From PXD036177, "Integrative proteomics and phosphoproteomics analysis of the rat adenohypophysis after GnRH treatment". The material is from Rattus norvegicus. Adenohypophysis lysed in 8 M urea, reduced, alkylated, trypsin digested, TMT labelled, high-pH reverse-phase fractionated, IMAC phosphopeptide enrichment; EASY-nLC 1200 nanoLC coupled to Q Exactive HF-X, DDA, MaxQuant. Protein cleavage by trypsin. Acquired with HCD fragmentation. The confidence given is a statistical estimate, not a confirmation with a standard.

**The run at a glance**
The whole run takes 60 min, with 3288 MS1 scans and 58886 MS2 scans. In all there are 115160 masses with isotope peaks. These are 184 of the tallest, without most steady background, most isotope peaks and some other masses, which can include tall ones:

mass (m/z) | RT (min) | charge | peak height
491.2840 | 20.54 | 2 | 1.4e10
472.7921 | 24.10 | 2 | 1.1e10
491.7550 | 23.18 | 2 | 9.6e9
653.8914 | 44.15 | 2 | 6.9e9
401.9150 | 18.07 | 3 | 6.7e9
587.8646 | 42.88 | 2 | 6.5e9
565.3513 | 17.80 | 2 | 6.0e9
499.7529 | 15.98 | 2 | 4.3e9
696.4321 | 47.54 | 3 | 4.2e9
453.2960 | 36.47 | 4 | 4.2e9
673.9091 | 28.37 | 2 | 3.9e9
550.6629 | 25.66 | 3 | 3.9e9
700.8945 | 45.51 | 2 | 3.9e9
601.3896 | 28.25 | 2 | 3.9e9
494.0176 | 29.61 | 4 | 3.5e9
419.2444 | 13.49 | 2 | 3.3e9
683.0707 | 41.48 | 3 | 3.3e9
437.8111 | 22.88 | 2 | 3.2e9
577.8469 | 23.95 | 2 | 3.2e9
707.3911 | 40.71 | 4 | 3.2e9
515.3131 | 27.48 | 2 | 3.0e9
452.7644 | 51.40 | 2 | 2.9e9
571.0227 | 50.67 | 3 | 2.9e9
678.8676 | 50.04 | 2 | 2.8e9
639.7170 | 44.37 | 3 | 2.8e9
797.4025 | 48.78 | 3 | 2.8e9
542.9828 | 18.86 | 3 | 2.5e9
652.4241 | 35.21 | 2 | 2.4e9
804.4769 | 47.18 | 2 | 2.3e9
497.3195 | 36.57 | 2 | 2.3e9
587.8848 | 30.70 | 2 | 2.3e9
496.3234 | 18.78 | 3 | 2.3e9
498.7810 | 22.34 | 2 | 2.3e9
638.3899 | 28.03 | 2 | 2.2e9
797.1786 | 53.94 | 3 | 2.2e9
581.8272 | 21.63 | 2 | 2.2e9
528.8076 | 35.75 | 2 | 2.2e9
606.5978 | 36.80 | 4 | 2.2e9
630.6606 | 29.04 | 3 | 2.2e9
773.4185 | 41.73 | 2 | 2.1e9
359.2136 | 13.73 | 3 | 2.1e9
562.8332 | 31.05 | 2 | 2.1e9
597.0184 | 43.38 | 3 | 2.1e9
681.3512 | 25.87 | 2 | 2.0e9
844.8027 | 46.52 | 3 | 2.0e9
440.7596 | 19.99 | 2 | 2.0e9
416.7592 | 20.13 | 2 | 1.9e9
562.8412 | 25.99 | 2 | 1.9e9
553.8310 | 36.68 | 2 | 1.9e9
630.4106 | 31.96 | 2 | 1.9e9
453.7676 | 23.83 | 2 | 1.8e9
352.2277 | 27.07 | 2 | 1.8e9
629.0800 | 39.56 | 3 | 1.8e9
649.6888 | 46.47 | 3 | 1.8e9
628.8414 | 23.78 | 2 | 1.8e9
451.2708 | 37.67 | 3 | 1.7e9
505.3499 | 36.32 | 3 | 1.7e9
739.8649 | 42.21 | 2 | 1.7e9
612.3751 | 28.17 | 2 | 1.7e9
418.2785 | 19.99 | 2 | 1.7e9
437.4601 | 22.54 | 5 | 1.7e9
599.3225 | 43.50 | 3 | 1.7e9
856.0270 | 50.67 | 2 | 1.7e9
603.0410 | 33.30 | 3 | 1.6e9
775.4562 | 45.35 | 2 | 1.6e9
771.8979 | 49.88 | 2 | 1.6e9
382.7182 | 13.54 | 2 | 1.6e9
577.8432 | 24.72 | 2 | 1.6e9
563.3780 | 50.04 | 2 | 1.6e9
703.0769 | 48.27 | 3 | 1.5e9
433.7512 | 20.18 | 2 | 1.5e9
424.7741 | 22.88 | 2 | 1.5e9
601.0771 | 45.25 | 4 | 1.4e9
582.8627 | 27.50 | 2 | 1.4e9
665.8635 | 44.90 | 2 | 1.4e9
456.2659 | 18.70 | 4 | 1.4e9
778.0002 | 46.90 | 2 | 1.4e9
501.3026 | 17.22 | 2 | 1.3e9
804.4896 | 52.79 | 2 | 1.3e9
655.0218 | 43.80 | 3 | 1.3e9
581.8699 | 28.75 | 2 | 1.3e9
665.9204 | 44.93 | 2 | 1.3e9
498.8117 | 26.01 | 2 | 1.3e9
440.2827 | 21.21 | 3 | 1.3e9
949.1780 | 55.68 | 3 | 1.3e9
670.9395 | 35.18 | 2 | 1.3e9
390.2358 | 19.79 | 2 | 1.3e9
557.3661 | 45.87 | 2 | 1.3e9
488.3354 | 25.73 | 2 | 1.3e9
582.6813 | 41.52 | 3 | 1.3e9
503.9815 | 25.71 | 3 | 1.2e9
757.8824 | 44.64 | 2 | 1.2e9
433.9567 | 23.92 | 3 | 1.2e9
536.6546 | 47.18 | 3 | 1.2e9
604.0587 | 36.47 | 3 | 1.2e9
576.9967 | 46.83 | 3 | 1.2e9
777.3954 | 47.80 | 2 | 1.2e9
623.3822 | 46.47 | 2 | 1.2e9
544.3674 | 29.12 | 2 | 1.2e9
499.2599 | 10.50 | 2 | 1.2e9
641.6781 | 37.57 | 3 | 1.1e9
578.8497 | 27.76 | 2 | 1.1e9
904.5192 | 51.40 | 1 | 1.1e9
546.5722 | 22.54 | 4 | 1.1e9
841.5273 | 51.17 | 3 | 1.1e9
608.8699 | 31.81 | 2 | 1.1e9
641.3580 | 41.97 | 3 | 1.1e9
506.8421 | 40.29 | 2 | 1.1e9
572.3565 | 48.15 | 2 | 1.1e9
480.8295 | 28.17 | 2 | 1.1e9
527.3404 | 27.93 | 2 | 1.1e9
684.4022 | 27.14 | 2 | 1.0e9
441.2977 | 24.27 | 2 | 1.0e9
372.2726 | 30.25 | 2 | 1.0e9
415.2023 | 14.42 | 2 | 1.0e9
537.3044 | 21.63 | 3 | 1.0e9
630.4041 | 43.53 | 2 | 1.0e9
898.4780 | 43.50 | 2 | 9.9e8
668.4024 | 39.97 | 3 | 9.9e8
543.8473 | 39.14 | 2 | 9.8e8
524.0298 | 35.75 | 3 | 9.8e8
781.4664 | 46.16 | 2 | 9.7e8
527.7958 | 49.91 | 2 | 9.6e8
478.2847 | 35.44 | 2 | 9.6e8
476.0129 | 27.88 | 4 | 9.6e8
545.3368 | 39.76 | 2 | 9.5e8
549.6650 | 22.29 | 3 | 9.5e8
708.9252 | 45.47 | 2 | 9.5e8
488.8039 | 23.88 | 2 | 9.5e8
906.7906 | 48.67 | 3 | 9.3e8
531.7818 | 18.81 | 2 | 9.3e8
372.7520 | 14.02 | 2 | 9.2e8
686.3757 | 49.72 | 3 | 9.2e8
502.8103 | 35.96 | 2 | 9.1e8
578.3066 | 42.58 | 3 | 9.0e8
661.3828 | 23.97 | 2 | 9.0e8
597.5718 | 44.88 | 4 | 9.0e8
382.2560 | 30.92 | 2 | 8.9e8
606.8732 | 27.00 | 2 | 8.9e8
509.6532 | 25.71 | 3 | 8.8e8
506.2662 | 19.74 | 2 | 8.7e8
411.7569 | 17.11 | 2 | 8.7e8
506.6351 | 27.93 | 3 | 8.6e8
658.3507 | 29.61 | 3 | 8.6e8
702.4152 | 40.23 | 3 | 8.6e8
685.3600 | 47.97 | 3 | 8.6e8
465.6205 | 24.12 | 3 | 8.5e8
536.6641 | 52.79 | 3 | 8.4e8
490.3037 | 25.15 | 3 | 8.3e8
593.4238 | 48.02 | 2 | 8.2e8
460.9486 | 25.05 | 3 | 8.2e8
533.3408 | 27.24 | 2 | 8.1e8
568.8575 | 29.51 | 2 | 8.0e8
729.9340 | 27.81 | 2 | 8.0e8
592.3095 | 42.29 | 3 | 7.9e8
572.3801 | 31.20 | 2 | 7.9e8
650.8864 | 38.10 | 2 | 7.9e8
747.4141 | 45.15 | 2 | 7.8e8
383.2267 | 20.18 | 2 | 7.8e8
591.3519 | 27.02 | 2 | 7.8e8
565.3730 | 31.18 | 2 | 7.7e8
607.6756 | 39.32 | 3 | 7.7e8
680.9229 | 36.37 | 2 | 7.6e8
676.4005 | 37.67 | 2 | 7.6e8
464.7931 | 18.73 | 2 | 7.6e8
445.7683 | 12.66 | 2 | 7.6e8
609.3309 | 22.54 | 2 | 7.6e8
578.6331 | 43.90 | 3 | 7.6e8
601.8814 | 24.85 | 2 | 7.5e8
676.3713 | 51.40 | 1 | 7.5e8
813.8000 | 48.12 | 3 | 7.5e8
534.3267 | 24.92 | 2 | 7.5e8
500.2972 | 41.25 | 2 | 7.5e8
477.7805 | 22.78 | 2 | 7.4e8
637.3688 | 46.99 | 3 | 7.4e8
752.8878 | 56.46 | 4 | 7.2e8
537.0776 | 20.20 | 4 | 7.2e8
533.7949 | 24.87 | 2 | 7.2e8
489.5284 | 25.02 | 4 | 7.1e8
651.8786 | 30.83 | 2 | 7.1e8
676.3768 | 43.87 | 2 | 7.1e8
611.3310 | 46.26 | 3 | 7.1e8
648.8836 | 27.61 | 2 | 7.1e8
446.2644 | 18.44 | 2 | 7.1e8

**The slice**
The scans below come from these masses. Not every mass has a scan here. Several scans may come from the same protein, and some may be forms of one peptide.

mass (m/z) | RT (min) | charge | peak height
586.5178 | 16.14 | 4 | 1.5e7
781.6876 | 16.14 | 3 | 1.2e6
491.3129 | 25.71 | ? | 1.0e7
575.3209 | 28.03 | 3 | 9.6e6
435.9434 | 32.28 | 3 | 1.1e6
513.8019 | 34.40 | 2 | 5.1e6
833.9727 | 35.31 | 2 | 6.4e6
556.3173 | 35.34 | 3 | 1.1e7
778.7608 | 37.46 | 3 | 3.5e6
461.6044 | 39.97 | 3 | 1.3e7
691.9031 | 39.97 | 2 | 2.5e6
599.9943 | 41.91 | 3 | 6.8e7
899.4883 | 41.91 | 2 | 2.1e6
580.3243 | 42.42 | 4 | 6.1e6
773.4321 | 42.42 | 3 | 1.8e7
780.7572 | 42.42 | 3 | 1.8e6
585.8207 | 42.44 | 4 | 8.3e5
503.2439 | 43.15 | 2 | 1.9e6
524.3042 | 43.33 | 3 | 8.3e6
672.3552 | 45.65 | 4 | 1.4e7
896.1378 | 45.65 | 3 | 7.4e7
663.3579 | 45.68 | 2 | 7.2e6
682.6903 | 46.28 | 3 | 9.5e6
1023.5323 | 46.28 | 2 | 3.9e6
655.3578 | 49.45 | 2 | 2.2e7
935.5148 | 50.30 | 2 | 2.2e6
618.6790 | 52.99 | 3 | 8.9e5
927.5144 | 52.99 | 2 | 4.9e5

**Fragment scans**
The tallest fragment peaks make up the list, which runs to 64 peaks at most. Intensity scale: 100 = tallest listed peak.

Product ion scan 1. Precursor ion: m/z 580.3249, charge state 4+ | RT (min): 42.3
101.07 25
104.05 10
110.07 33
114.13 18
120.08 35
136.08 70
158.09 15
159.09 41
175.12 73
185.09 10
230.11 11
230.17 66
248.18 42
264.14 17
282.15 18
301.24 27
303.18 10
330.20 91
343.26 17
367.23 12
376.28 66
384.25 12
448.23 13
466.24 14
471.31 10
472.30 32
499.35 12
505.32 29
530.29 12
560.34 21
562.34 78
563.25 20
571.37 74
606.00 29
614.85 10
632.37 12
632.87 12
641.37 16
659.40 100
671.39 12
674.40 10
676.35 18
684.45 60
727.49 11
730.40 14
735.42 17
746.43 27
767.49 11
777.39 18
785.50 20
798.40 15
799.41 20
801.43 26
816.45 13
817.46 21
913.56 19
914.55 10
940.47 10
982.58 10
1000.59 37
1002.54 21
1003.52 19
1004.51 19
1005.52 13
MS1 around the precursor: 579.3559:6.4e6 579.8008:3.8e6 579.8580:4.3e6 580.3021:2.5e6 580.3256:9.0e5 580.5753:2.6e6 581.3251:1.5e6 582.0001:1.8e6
Putative peptide: [+229.1629]-EIVLTQSPTTMAASPGEK[+229.1629]
ID confidence: very strong, 98%
Interpreted peaks: 101.07: imm(Q), 104.05: imm(M), 185.09: internal SP, 230.11: internal TQ, 230.17: intact tag, 330.20: y4 2+, 376.28: y1, 472.30: b2, 505.32: y2, 562.34: y3, 571.37: b3, 659.40: y4, 684.45: b4, 746.43: y5, 767.49: b5-H2O, 785.50: b5, 913.56: b6, 982.58: b7-H2O, 1000.59: b7

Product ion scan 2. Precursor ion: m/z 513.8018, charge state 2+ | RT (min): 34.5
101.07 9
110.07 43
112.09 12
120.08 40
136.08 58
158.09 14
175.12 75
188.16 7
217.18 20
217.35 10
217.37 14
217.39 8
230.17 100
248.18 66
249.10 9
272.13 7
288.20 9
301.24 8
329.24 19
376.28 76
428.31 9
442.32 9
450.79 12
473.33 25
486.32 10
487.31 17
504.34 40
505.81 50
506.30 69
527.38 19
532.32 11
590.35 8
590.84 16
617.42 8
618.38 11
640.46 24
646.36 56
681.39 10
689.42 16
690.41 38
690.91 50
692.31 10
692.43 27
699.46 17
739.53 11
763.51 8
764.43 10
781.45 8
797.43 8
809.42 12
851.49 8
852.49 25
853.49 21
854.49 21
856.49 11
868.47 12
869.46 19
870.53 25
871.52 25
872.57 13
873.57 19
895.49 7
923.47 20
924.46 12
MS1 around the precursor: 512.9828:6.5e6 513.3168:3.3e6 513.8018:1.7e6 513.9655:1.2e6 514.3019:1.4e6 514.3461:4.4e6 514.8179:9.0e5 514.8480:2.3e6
Putative peptide: no confident match

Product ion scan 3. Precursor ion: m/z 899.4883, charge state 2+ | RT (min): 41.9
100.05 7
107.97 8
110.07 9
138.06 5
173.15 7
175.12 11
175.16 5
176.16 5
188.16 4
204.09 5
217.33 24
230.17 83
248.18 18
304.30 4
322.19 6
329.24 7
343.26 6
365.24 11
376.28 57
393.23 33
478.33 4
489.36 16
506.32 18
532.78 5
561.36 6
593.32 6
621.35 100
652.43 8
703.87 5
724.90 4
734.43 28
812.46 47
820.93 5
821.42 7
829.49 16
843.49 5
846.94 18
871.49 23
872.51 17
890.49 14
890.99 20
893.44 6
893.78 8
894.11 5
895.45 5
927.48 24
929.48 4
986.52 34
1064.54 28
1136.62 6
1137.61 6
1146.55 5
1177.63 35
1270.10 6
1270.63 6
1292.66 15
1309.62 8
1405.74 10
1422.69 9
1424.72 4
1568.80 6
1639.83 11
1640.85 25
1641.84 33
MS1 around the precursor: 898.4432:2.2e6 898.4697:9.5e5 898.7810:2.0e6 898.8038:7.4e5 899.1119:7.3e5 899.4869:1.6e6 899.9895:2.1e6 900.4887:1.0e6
Putative peptide: [+229.1629]-YLDLHDC[+57.0215]YLK[+229.1629]
ID confidence: very strong, 99%
Interpreted peaks: 110.07: imm(H), 230.17: intact tag, 365.24: a1, 376.28: y1, 393.23: b1, 478.33: a2, 489.36: y2, 506.32: b2, 532.78: y6 2+, 621.35: b3, 652.43: y3, 734.43: b4, 812.46: y4, 843.49: a5, 871.49: b5, 890.49: precursor-H2O 2+, 890.99: precursor-H2O 2+ 13C, 927.48: y5, 986.52: b6, 1064.54: y6, 1146.55: b7, 1177.63: y7, 1292.66: y8, 1309.62: b8, 1405.74: y9, 1422.69: b9

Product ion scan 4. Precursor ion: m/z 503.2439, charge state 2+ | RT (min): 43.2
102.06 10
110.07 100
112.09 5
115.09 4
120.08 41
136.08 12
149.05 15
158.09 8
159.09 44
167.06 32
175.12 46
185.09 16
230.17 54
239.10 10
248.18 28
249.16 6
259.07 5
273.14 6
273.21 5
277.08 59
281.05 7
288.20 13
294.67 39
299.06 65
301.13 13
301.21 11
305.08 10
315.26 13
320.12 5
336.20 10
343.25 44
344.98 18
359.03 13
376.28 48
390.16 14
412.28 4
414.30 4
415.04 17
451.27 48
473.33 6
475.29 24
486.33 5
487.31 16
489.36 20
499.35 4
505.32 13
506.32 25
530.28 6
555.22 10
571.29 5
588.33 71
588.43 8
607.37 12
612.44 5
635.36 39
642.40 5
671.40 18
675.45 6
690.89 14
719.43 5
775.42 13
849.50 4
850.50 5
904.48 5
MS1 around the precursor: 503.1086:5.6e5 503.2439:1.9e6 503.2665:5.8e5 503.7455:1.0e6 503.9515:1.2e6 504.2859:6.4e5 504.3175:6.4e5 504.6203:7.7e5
Putative peptide: [+42.0106]-M[+15.9949]DIHYLR
ID confidence: strong, 95%
Interpreted peaks: 110.07: imm(H), 112.09: imm(R-NH3), 136.08: imm(Y), 158.09: y1-NH3, 175.12: y1, 277.08: a2, 288.20: y2, 294.67: y4 2+, 305.08: b2, 451.27: y3, 555.22: b4, 588.33: y4

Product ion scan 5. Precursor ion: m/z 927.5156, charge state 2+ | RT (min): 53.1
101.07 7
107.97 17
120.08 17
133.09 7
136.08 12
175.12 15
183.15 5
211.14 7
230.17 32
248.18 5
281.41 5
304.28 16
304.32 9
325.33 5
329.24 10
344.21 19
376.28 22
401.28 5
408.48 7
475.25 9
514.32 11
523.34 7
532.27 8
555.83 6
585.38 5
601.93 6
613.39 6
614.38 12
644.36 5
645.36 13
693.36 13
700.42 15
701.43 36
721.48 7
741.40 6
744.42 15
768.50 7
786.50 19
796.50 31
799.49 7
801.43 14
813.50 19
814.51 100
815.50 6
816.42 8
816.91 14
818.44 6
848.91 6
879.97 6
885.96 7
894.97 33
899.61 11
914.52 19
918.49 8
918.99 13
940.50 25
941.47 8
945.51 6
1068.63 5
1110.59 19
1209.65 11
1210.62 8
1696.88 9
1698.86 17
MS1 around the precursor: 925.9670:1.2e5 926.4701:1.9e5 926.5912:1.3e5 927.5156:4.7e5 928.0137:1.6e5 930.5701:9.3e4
Putative peptide: [+229.1629]-NMGLVGIPVSTFFSR
ID confidence: very strong, 99%
Interpreted peaks: 120.08: imm(F), 175.12: y1, 344.21: b1, 475.25: b2, 532.27: b3, 645.36: b4, 744.42: b5, 801.43: b6, 914.52: b7, 918.49: precursor-H2O 2+, 918.99: precursor-NH3 2+, 940.50: y8, 1110.59: y10, 1209.65: y11

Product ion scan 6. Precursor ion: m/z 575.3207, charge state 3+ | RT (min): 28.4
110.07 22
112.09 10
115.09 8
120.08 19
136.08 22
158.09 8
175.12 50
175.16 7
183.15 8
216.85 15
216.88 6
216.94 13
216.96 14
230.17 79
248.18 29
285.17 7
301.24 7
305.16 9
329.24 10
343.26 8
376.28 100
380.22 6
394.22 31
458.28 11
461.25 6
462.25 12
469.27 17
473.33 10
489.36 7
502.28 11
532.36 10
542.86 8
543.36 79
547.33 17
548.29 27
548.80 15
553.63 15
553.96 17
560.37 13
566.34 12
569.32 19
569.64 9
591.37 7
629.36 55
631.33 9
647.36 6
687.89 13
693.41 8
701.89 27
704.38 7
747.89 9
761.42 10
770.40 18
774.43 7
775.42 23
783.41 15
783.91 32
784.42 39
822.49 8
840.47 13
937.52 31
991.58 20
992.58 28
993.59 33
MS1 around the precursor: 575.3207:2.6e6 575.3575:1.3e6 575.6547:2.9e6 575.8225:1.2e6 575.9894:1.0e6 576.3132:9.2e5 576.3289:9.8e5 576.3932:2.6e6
Putative peptide: [+229.1629]-SNAERPPNPPLFR
ID confidence: very strong, 99%
Interpreted peaks: 112.09: imm(R-NH3), 120.08: imm(F), 158.09: y1-NH3, 175.12: y1, 230.17: intact tag, 305.16: y2-NH3, 394.22: b5 2+, 469.27: y8 2+, 502.28: b3, 548.29: b8 2+, 569.32: precursor-H2O 3+, 569.64: precursor-NH3 3+, 631.33: b4, 647.36: y11 2+, 701.89: b11 2+, 704.38: y12 2+, 770.40: b5-NH3, 775.42: b12 2+, 840.47: y7, 937.52: y8

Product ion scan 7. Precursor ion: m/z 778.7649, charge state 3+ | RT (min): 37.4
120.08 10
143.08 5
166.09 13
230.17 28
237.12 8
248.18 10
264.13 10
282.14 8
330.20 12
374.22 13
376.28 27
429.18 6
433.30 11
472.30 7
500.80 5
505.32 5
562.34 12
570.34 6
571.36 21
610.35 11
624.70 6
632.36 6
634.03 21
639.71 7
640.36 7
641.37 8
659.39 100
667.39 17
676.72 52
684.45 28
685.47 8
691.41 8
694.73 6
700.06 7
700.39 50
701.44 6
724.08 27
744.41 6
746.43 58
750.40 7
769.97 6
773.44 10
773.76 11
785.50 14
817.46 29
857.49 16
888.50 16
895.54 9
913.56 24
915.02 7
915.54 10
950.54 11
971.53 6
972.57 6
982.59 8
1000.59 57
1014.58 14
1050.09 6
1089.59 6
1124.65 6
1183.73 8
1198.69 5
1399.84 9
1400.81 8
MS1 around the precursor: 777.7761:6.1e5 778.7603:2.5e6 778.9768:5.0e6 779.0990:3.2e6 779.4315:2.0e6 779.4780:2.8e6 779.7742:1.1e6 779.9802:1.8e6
Relative to scan 1, the neutral mass is about 16.00 Da heavier. Shared peaks include that scan's b6, b7, y1, y2, y3, y4, y4 2+ and y5.
Putative peptide: [+229.1629]-EIVLTQSPTTM[+15.9949]AASPGEK[+229.1629]
ID confidence: very strong, 99%
Interpreted peaks: 143.08: internal AA, 230.17: intact tag, 330.20: y4 2+, 376.28: y1, 472.30: b2, 505.32: y2, 562.34: y3, 571.36: b3, 659.39: y4, 684.45: b4, 746.43: y5, 785.50: b5, 817.46: y6, 888.50: y7, 895.54: b6-H2O, 913.56: b6, 971.53: y8-CH4SO, 1000.59: b7, 1198.69: b9
Likely also present: [+229.1629]-GSPVSSLPAVGK[+229.1629] (2+, m/z 778.98): 374.22: b2, 433.30: y2, 744.41: b6, 857.49: b7, 1124.65: b10, 1183.73: y10

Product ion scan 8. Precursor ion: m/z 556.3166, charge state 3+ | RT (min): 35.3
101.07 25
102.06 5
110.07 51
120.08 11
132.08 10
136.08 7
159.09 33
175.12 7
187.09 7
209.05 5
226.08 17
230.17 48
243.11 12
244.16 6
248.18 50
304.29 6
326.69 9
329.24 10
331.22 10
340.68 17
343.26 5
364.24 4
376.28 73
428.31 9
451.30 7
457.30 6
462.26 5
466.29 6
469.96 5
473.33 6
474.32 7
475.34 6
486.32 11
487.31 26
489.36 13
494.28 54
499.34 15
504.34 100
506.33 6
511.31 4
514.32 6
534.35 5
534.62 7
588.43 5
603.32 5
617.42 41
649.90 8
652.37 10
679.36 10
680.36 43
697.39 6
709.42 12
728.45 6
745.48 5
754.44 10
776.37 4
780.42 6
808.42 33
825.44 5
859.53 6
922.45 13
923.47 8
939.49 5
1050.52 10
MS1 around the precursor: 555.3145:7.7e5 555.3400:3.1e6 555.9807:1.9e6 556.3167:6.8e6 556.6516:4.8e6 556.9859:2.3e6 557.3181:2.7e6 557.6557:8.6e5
Putative peptide: [+229.1629]-TYWQNQIQK[+229.1629]
ID confidence: very strong, 99%
Interpreted peaks: 101.07: imm(Q), 136.08: imm(Y), 159.09: imm(W), 230.17: intact tag, 243.11: internal QN, 244.16: y2-NH3 2+, 331.22: b1, 376.28: y1, 466.29: a2, 487.31: y2-NH3, 494.28: b2, 504.34: y2, 617.42: y3, 652.37: a3, 680.36: b3, 728.45: y4-NH3, 745.48: y4, 780.42: a4, 808.42: b4, 859.53: y5, 1050.52: b6

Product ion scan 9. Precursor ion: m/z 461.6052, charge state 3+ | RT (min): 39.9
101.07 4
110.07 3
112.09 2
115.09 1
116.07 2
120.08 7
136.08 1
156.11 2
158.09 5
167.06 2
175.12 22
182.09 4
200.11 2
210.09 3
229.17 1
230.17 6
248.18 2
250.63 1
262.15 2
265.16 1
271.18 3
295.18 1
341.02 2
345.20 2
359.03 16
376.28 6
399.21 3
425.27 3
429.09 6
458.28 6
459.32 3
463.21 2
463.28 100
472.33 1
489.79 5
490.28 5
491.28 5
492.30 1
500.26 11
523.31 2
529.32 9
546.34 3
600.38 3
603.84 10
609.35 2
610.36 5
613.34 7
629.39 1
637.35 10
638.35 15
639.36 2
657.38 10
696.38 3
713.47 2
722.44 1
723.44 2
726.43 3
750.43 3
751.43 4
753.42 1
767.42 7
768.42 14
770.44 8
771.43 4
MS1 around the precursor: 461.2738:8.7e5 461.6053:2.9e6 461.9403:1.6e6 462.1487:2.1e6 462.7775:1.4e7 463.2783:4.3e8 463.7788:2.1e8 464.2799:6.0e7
Putative peptide: [+229.1629]-DIAQLLTHSR
ID confidence: very strong, 99%
Interpreted peaks: 101.07: imm(Q), 110.07: imm(H), 112.09: imm(R-NH3), 158.09: y1-NH3, 175.12: y1, 200.11: y3 2+, 230.17: intact tag, 250.63: y4 2+, 262.15: y2, 345.20: b1, 399.21: y3, 458.28: b2, 500.26: y4, 529.32: b3, 613.34: y5, 639.36: b4-H2O, 657.38: b4, 726.43: y6

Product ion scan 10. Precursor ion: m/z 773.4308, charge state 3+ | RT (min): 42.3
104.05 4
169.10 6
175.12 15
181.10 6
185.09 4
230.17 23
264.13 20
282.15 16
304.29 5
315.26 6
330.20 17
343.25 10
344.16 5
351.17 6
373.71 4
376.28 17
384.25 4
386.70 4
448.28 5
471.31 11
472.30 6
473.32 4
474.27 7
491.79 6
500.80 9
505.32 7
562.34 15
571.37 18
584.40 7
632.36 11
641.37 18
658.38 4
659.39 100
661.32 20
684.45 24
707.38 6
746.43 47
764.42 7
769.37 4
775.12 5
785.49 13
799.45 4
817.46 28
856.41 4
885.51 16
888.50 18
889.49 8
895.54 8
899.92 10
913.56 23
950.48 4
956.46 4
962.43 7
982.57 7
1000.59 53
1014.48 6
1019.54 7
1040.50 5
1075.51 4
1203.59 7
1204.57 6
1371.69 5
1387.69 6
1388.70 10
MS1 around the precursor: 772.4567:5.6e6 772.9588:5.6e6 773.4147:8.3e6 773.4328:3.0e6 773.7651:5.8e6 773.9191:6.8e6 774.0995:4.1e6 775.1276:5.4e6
The same neutral mass as scan 1, at another charge and at about the same time. Recurring here: scan 1's b6, b7, y1, y2, y3, y4, y4 2+ and y5.
Putative peptide: [+229.1629]-EIVLTQSPTTMAASPGEK[+229.1629]
ID confidence: very strong, 99%
Interpreted peaks: 104.05: imm(M), 185.09: internal SP, 230.17: intact tag, 330.20: y4 2+, 373.71: y5 2+, 376.28: y1, 472.30: b2, 505.32: y2, 562.34: y3, 571.37: b3, 659.39: y4, 684.45: b4, 746.43: y5, 785.49: b5, 799.45: y6-H2O, 817.46: y6, 888.50: y7, 895.54: b6-H2O, 913.56: b6, 982.57: b7-H2O, 1000.59: b7, 1019.54: y8, 1387.69: y12-H2O, 1388.70: y12-NH3

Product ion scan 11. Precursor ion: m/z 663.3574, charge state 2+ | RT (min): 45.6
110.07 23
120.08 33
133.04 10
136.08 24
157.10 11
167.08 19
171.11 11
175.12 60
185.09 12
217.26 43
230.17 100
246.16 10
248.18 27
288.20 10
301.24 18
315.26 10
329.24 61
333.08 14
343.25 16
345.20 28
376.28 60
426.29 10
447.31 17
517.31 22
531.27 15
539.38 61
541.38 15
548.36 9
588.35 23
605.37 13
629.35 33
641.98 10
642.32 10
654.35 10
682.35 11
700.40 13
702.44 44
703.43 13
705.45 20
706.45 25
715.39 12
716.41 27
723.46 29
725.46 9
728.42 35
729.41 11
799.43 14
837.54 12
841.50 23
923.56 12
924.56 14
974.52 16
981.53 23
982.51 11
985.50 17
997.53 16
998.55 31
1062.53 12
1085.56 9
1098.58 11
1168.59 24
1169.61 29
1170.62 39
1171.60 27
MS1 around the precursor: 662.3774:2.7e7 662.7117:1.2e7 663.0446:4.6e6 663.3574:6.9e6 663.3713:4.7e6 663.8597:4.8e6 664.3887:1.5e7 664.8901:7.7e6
Putative peptide: [+229.1629]-DWLASTFTR
ID confidence: strong, 90%
Interpreted peaks: 120.08: imm(F), 175.12: y1, 230.17: intact tag, 345.20: b1, 531.27: b2, 654.35: precursor-H2O 2+, 682.35: y6, 715.39: b4, 981.53: y8

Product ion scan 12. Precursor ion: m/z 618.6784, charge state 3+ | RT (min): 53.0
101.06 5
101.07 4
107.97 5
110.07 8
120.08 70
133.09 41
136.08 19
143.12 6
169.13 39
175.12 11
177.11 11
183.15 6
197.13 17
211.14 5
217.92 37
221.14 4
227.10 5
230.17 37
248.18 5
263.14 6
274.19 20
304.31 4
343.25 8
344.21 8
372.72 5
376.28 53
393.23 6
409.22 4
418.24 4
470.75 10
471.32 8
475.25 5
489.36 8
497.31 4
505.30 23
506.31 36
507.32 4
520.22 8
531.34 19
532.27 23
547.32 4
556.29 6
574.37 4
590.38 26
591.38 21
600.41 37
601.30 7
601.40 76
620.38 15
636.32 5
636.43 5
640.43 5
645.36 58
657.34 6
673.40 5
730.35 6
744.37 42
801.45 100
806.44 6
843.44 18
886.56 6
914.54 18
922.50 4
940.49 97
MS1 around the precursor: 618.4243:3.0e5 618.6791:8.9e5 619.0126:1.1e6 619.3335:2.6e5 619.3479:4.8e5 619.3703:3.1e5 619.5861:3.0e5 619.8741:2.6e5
The same neutral mass as scan 5, in a different charge state and at about the same time. Recurring here: scan 5's b1, b2, b3, b4, b6, b7, y1 and y8.
Putative peptide: [+229.1629]-NMGLVGIPVSTFFSR
ID confidence: very strong, 99%
Interpreted peaks: 120.08: imm(F), 169.13: internal PV-CO, 175.12: y1, 183.15: internal IP-CO, 197.13: internal PV, 211.14: internal IP, 230.17: intact tag, 344.21: b1, 409.22: y3, 470.75: y8 2+, 475.25: b2, 532.27: b3, 556.29: y4, 645.36: b4, 657.34: y5, 744.37: y6, 801.45: b6, 843.44: y7, 914.54: b7, 940.49: y8

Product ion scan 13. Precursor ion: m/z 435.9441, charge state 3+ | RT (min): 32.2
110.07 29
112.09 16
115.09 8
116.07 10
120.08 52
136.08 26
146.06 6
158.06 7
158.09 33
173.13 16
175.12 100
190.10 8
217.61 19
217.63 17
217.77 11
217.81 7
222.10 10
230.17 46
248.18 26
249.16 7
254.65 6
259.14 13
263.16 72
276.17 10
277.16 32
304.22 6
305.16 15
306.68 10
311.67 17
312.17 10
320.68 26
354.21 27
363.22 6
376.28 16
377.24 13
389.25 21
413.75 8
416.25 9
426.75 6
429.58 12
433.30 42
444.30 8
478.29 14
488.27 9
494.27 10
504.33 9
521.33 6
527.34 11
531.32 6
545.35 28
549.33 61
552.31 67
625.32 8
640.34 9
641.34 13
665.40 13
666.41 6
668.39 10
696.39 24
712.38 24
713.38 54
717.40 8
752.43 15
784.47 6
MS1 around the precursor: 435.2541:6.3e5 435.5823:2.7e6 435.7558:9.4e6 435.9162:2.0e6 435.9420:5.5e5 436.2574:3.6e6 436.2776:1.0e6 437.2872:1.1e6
Putative peptide: [+229.1629]-TLTIGSAGK[+229.1629]
ID confidence: weak, 45%
Alternative assignments: [+229.1629]-TITIGSAGK[+229.1629] [weak, 45%]
These differ only by I and L, which have the same mass.
Interpreted peaks under the best match: 230.17: intact tag, 376.28: y1, 433.30: y2, 444.30: b2, 504.33: y3, 527.34: b3-H2O, 545.35: b3, 784.47: b6-H2O
Likely also present: [+229.1629]-WHSIYITR (3+, m/z 435.58): 175.12: y1, 276.17: y2, 389.25: y3, 552.31: y4, 640.34: b3, 665.40: y5, 752.43: y6

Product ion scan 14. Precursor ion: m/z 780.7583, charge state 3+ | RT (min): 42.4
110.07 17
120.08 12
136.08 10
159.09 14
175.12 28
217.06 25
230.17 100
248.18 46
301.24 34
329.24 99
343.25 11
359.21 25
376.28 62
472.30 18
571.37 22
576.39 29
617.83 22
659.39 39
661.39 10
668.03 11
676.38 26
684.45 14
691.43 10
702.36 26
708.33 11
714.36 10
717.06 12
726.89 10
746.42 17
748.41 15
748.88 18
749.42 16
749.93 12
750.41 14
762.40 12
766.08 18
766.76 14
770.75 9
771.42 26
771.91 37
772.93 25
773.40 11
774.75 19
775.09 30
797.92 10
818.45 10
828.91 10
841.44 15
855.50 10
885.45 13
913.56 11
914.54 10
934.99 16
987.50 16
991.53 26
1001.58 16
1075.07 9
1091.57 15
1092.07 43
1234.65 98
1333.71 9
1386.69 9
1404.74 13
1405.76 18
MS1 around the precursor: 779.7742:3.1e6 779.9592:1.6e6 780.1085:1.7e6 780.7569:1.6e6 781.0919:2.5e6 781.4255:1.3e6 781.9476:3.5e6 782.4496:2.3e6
Putative peptide: unassigned

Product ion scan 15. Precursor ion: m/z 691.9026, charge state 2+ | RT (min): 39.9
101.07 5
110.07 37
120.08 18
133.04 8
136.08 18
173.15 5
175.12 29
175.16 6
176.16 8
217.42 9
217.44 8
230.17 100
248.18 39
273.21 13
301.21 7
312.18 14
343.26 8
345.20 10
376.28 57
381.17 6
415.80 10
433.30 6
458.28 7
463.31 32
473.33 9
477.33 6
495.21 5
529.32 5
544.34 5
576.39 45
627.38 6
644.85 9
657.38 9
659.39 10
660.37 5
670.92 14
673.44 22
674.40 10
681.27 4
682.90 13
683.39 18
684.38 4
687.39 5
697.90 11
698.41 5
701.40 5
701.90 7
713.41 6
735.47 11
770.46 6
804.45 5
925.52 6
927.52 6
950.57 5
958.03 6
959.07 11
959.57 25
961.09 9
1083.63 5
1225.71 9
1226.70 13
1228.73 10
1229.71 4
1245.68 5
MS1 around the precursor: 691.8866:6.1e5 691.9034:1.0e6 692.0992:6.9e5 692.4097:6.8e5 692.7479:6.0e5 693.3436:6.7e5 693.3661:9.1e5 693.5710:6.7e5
The same neutral mass as scan 9, at another charge and at about the same time. Shared peaks include that scan's b1, b2, b3, b4 and y1.
Putative peptide: [+229.1629]-DIAQLLTHSR
ID confidence: very strong, 98%
Interpreted peaks: 101.07: imm(Q), 110.07: imm(H), 175.12: y1, 230.17: intact tag, 345.20: b1, 458.28: b2, 529.32: b3, 657.38: b4, 682.90: precursor-H2O 2+, 683.39: precursor-NH3 2+, 770.46: b5, 925.52: y8

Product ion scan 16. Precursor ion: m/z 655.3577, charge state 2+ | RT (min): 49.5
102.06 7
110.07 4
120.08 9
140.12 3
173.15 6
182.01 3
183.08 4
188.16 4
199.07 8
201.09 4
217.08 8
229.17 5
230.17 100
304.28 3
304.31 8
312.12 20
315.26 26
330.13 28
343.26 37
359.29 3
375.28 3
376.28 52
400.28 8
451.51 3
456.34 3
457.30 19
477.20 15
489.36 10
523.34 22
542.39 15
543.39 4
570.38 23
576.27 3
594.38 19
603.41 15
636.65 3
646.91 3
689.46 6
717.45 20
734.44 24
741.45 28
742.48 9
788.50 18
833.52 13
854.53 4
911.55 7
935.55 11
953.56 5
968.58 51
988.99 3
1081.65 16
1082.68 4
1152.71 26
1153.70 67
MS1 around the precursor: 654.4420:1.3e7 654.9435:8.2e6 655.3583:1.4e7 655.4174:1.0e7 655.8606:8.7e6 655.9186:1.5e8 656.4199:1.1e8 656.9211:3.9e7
Putative peptide: [+42.0106]-ASEFVMNLK[+229.1629]
ID confidence: very strong, 99%
Interpreted peaks: 102.06: imm(E), 120.08: imm(F), 183.08: b2-H2O, 201.09: b2, 230.17: intact tag, 312.12: b3-H2O, 330.13: b3, 376.28: y1, 477.20: b4, 489.36: y2, 576.27: b5, 603.41: y3, 734.44: y4, 833.52: y5
Likely also present: [+229.1629]-IGGIFAFK[+229.1629] (2+, m/z 655.92): 400.28: b2, 457.30: b3, 523.34: y2, 570.38: b4, 594.38: y3, 717.45: b5, 741.45: y4, 935.55: b7, 968.58: y7

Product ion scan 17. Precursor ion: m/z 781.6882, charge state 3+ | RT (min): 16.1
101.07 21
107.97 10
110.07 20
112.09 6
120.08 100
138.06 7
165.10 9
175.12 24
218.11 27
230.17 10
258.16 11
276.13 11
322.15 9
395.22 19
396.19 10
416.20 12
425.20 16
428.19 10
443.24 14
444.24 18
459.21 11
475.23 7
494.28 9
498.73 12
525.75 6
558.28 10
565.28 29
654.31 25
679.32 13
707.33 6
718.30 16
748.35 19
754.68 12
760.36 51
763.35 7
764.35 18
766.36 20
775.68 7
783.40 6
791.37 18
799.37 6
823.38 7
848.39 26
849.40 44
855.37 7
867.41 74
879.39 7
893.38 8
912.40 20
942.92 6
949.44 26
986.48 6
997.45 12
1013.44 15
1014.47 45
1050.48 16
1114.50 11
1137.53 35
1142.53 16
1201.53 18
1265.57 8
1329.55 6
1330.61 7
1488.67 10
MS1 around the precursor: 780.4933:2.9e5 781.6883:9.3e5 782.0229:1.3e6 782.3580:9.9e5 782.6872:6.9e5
Putative peptide: [+229.1629]-YGDGGSTFQSTTGHC[+57.0215]VHM[+15.9949]R
ID confidence: very strong, 99%
Interpreted peaks: 101.07: imm(Q), 110.07: imm(H), 112.09: imm(R-NH3), 120.08: imm(F), 175.12: y1, 230.17: intact tag, 258.16: y2-CH4SO, 276.13: internal FQ, 322.15: y2, 395.22: y3-CH4SO, 396.19: y6-CH4SO 2+, 428.19: y6 2+, 459.21: y3, 494.28: y4-CH4SO, 558.28: y4, 565.28: b3, 654.31: y5-CH4SO, 679.32: b5, 718.30: y5, 748.35: b6-H2O, 760.36: precursor-CH4SO 3+, 766.36: b6, 775.68: precursor-H2O 3+, 791.37: y6-CH4SO, 848.39: y7-CH4SO, 849.40: b7-H2O, 855.37: y6, 867.41: b7, 893.38: b15 2+, 912.40: y7, 942.92: b16 2+, 949.44: y8-CH4SO, 986.48: a8, 1013.44: y8, 1014.47: b8, 1114.50: y9, 1137.53: y10-CH4SO, 1142.53: b9, 1201.53: y10, 1265.57: y11-CH4SO, 1329.55: y11, 1330.61: b11, 1488.67: b13

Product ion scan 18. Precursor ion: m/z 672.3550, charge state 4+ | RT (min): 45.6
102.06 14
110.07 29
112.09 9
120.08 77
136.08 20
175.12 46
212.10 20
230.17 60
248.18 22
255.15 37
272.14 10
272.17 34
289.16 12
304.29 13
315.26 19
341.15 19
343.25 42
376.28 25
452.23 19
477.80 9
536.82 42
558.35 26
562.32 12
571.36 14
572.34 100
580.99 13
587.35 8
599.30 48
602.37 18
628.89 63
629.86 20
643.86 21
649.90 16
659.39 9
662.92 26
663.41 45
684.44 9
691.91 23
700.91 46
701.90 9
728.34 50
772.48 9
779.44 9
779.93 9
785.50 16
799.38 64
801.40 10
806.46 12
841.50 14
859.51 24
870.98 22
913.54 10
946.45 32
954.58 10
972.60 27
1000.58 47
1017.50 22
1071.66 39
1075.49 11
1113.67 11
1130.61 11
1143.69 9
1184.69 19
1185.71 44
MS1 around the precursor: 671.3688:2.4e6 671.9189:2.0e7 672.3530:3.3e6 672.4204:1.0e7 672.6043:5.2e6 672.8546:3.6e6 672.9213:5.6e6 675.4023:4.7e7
Putative peptide: [+229.1629]-K[+229.1629]EELNAISGPNEFAEFYNR
ID confidence: very strong, 99%
Interpreted peaks: 102.06: imm(E), 112.09: imm(R-NH3), 120.08: imm(F), 136.08: imm(Y), 175.12: y1, 212.10: internal PN, 230.17: intact tag, 272.14: y2-NH3, 289.16: y2, 341.15: internal PNE, 452.23: y3, 536.82: b5 2+, 572.34: b6 2+, 599.30: y4, 628.89: b7 2+, 691.91: b9-H2O 2+, 700.91: b9 2+, 728.34: y5, 799.38: y6, 806.46: b11 2+, 870.98: b12 2+, 946.45: y7, 1075.49: y8, 1143.69: b6

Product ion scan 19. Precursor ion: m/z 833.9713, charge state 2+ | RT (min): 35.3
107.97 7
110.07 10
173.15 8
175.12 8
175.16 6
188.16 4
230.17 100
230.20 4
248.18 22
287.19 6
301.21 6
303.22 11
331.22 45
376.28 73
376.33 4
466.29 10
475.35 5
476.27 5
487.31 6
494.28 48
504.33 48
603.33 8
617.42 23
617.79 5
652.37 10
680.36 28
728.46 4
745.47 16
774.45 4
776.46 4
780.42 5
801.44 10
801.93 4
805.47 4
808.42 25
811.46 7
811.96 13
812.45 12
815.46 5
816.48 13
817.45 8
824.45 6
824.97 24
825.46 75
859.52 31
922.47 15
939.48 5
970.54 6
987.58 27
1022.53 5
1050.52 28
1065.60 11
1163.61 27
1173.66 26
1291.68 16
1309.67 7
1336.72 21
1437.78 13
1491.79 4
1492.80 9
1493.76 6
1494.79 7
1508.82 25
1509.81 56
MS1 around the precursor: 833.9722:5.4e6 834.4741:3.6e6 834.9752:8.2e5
Same neutral mass as scan 8, in a different charge state and at about the same time. The peaks in common include that scan's b3, b4, b6, y1, y2, y3, y4 and y5.
Putative peptide: [+229.1629]-TYWQNQIQK[+229.1629]
ID confidence: very strong, 99%
Interpreted peaks: 230.17: intact tag, 303.22: a1, 331.22: b1, 376.28: y1, 466.29: a2, 476.27: b2-H2O, 487.31: y2-NH3, 494.28: b2, 504.33: y2, 617.42: y3, 652.37: a3, 680.36: b3, 728.46: y4-NH3, 745.47: y4, 780.42: a4, 808.42: b4, 824.97: precursor-H2O 2+, 825.46: precursor-NH3 2+, 859.52: y5, 922.47: b5, 987.58: y6, 1022.53: a6, 1050.52: b6, 1163.61: b7, 1173.66: y7, 1291.68: b8, 1336.72: y8

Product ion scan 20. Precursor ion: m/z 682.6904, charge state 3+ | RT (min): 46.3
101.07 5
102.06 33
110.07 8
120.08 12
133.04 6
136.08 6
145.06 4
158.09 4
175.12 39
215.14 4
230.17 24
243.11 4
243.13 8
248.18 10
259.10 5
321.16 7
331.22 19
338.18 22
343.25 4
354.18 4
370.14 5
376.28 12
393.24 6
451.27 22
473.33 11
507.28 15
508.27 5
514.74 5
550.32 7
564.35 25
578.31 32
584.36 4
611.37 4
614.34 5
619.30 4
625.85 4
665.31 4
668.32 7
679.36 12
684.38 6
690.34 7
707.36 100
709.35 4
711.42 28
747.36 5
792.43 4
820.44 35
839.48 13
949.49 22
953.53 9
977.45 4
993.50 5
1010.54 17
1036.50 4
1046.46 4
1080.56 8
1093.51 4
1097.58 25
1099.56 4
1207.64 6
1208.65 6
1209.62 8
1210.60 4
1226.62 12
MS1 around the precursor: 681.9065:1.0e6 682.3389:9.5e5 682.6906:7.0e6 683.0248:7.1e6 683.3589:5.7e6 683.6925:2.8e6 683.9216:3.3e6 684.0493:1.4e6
Putative peptide: [+229.1629]-YNAELESGNQFLLYR
ID confidence: very strong, 99%
Interpreted peaks: 101.07: imm(Q), 102.06: imm(E), 120.08: imm(F), 136.08: imm(Y), 145.06: internal SG, 158.09: y1-NH3, 175.12: y1, 215.14: internal EL-CO, 230.17: intact tag, 243.13: internal EL, 259.10: internal SGN, 321.16: y2-NH3, 338.18: y2, 393.24: b1, 451.27: y3, 507.28: b2, 550.32: a3, 564.35: y4, 578.31: b3, 679.36: a4, 707.36: b4, 711.42: y5, 820.44: b5, 839.48: y6, 949.49: b6, 953.53: y7, 1010.54: y8, 1080.56: y9-NH3, 1097.58: y9, 1226.62: y10

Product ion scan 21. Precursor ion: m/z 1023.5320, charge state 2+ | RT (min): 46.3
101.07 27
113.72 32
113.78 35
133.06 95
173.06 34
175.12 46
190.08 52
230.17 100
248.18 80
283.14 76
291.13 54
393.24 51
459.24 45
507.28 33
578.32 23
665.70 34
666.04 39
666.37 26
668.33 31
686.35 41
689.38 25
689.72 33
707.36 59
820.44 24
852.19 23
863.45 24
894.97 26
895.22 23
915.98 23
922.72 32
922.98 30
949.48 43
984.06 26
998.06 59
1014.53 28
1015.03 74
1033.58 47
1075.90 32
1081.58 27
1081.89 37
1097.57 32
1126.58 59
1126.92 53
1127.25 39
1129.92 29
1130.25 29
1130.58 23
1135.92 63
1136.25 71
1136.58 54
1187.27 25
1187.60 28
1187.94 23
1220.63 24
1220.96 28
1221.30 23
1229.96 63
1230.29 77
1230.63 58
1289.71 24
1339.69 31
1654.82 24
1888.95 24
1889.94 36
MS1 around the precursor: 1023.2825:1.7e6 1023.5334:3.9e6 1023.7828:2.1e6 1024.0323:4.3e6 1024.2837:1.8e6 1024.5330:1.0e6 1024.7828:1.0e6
Same neutral mass as scan 20, at another charge and at about the same time. The peaks in common include scan 20's b1, b2, b3, b4, b5, b6, y1 and y9.
Putative peptide: [+229.1629]-YNAELESGNQFLLYR
ID confidence: very strong, 99%
Interpreted peaks: 101.07: imm(Q), 175.12: y1, 230.17: intact tag, 393.24: b1, 507.28: b2, 578.32: b3, 707.36: b4, 820.44: b5, 949.48: b6, 1014.53: precursor-H2O 2+, 1015.03: precursor-NH3 2+, 1097.57: y9, 1339.69: y11

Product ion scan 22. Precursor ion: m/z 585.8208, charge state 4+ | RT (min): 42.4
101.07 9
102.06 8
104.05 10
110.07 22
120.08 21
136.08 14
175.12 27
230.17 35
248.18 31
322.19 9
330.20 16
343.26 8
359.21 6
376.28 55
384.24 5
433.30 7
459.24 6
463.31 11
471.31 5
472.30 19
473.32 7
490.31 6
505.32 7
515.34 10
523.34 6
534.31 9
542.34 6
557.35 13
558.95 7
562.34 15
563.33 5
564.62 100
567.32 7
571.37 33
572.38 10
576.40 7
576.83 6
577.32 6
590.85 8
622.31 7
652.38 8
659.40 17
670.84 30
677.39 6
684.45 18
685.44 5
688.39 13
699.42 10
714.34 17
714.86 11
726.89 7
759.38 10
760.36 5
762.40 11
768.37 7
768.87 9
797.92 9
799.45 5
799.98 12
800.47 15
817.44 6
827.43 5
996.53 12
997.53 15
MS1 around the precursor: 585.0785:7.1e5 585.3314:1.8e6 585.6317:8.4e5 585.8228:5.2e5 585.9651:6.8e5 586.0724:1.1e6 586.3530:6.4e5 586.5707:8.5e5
Putative peptide: unknown

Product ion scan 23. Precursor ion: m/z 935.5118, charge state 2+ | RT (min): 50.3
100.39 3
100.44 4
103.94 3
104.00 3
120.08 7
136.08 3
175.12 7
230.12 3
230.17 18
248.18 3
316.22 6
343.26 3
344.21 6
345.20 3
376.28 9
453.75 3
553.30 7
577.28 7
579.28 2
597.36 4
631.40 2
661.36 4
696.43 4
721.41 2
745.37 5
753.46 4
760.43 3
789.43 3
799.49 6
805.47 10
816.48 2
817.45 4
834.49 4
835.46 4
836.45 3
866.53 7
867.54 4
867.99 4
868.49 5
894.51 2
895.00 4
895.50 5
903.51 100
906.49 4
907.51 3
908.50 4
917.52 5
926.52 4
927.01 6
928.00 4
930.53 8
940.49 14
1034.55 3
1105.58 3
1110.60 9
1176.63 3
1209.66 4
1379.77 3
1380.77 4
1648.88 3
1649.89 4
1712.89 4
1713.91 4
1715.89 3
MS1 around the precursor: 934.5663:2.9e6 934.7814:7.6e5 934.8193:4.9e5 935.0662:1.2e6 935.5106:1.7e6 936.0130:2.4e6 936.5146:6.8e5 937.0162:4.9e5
Relative to scan 5, this peptide measures about 15.99 Da heavier. The peaks in common include that scan's b1, y1, y8, y10 and y11. Shifted by that mass: that scan's b4 to 661.36, b5 to 760.43, b7 to 930.53.
Putative peptide: [+229.1629]-NM[+15.9949]GLVGIPVSTFFSR
ID confidence: very strong, 99%
Interpreted peaks: 120.08: imm(F), 175.12: y1, 230.17: intact tag, 316.22: a1, 344.21: b1, 597.36: b4-CH4SO, 661.36: b4, 696.43: b5-CH4SO, 760.43: b5, 817.45: b6, 866.53: b7-CH4SO, 903.51: precursor-CH4SO 2+, 927.01: precursor-NH3 2+, 930.53: b7, 940.49: y8, 1110.60: y10, 1209.66: y11, 1379.77: y13, 1380.77: y13 13C

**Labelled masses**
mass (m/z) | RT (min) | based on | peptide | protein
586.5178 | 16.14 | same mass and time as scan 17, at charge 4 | [+229.1629]-YGDGGSTFQSTTGHC[+57.0215]VHM[+15.9949]R | Hnrnph1
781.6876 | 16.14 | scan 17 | [+229.1629]-YGDGGSTFQSTTGHC[+57.0215]VHM[+15.9949]R | Hnrnph1
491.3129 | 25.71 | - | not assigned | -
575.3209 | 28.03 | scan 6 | [+229.1629]-SNAERPPNPPLFR | Trim5
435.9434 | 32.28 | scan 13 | [+229.1629]-TLTIGSAGK[+229.1629] (I or L uncertain) | Kyat1 (or a close relative)
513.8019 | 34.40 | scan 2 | not assigned | -
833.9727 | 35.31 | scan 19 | [+229.1629]-TYWQNQIQK[+229.1629] | Trim5
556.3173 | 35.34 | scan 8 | [+229.1629]-TYWQNQIQK[+229.1629] | Trim5
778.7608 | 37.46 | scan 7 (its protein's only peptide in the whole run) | [+229.1629]-EIVLTQSPTTM[+15.9949]AASPGEK[+229.1629] | RCG64263 (A6KN01) (rests on one peptide)
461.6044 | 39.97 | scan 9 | [+229.1629]-DIAQLLTHSR | Scai
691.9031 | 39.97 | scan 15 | [+229.1629]-DIAQLLTHSR | Scai
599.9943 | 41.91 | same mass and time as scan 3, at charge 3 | [+229.1629]-YLDLHDC[+57.0215]YLK[+229.1629] | Sf3a3
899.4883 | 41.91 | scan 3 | [+229.1629]-YLDLHDC[+57.0215]YLK[+229.1629] | Sf3a3
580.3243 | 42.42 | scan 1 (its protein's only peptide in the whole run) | [+229.1629]-EIVLTQSPTTMAASPGEK[+229.1629] | RCG64263 (A6KN01) (rests on one peptide)
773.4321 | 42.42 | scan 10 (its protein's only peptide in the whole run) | [+229.1629]-EIVLTQSPTTMAASPGEK[+229.1629] | RCG64263 (A6KN01) (rests on one peptide)
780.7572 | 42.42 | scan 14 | not assigned | -
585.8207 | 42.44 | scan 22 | not assigned | -
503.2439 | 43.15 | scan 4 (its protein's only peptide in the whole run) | [+42.0106]-M[+15.9949]DIHYLR | Cnot2 (rests on one peptide)
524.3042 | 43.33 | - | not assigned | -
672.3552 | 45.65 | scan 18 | [+229.1629]-K[+229.1629]EELNAISGPNEFAEFYNR | Sf3a3
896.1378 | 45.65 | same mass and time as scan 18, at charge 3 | [+229.1629]-K[+229.1629]EELNAISGPNEFAEFYNR | Sf3a3
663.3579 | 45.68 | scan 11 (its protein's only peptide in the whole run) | [+229.1629]-DWLASTFTR | Pde1c (rests on one peptide)
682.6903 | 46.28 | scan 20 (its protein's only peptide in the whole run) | [+229.1629]-YNAELESGNQFLLYR | T-kininogen 2 (P08932) (rests on one peptide)
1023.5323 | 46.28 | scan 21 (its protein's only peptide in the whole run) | [+229.1629]-YNAELESGNQFLLYR | T-kininogen 2 (P08932) (rests on one peptide)
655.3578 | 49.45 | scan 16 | [+42.0106]-ASEFVMNLK[+229.1629] | Trim5
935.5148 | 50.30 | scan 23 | [+229.1629]-NM[+15.9949]GLVGIPVSTFFSR | Kyat1
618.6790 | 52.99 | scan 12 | [+229.1629]-NMGLVGIPVSTFFSR | Kyat1
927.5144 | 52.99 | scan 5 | [+229.1629]-NMGLVGIPVSTFFSR | Kyat1

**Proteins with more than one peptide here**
- Scans 3 and 18: 2 peptides of Splicing factor 3a, subunit 3 (Sf3a3, Q4KLI7). These scans cover residues 69-87 and 139-148 of its 501 residues.
- Scans 5, 12, 13 and 23: 2 peptides of Kynurenine--oxoglutarate transaminase 1 (Kyat1, Q08415). These scans cover residues 239-247 and 373-387 of its 423 residues. 1 of the peptides could also come from a close relative.
- Scans 6, 8, 16 and 19: 3 peptides of Similar to 9230105E10Rik protein (Trim5, F7FKX1). These scans cover residues 2-10, 169-177 and 382-394 of its 511 residues.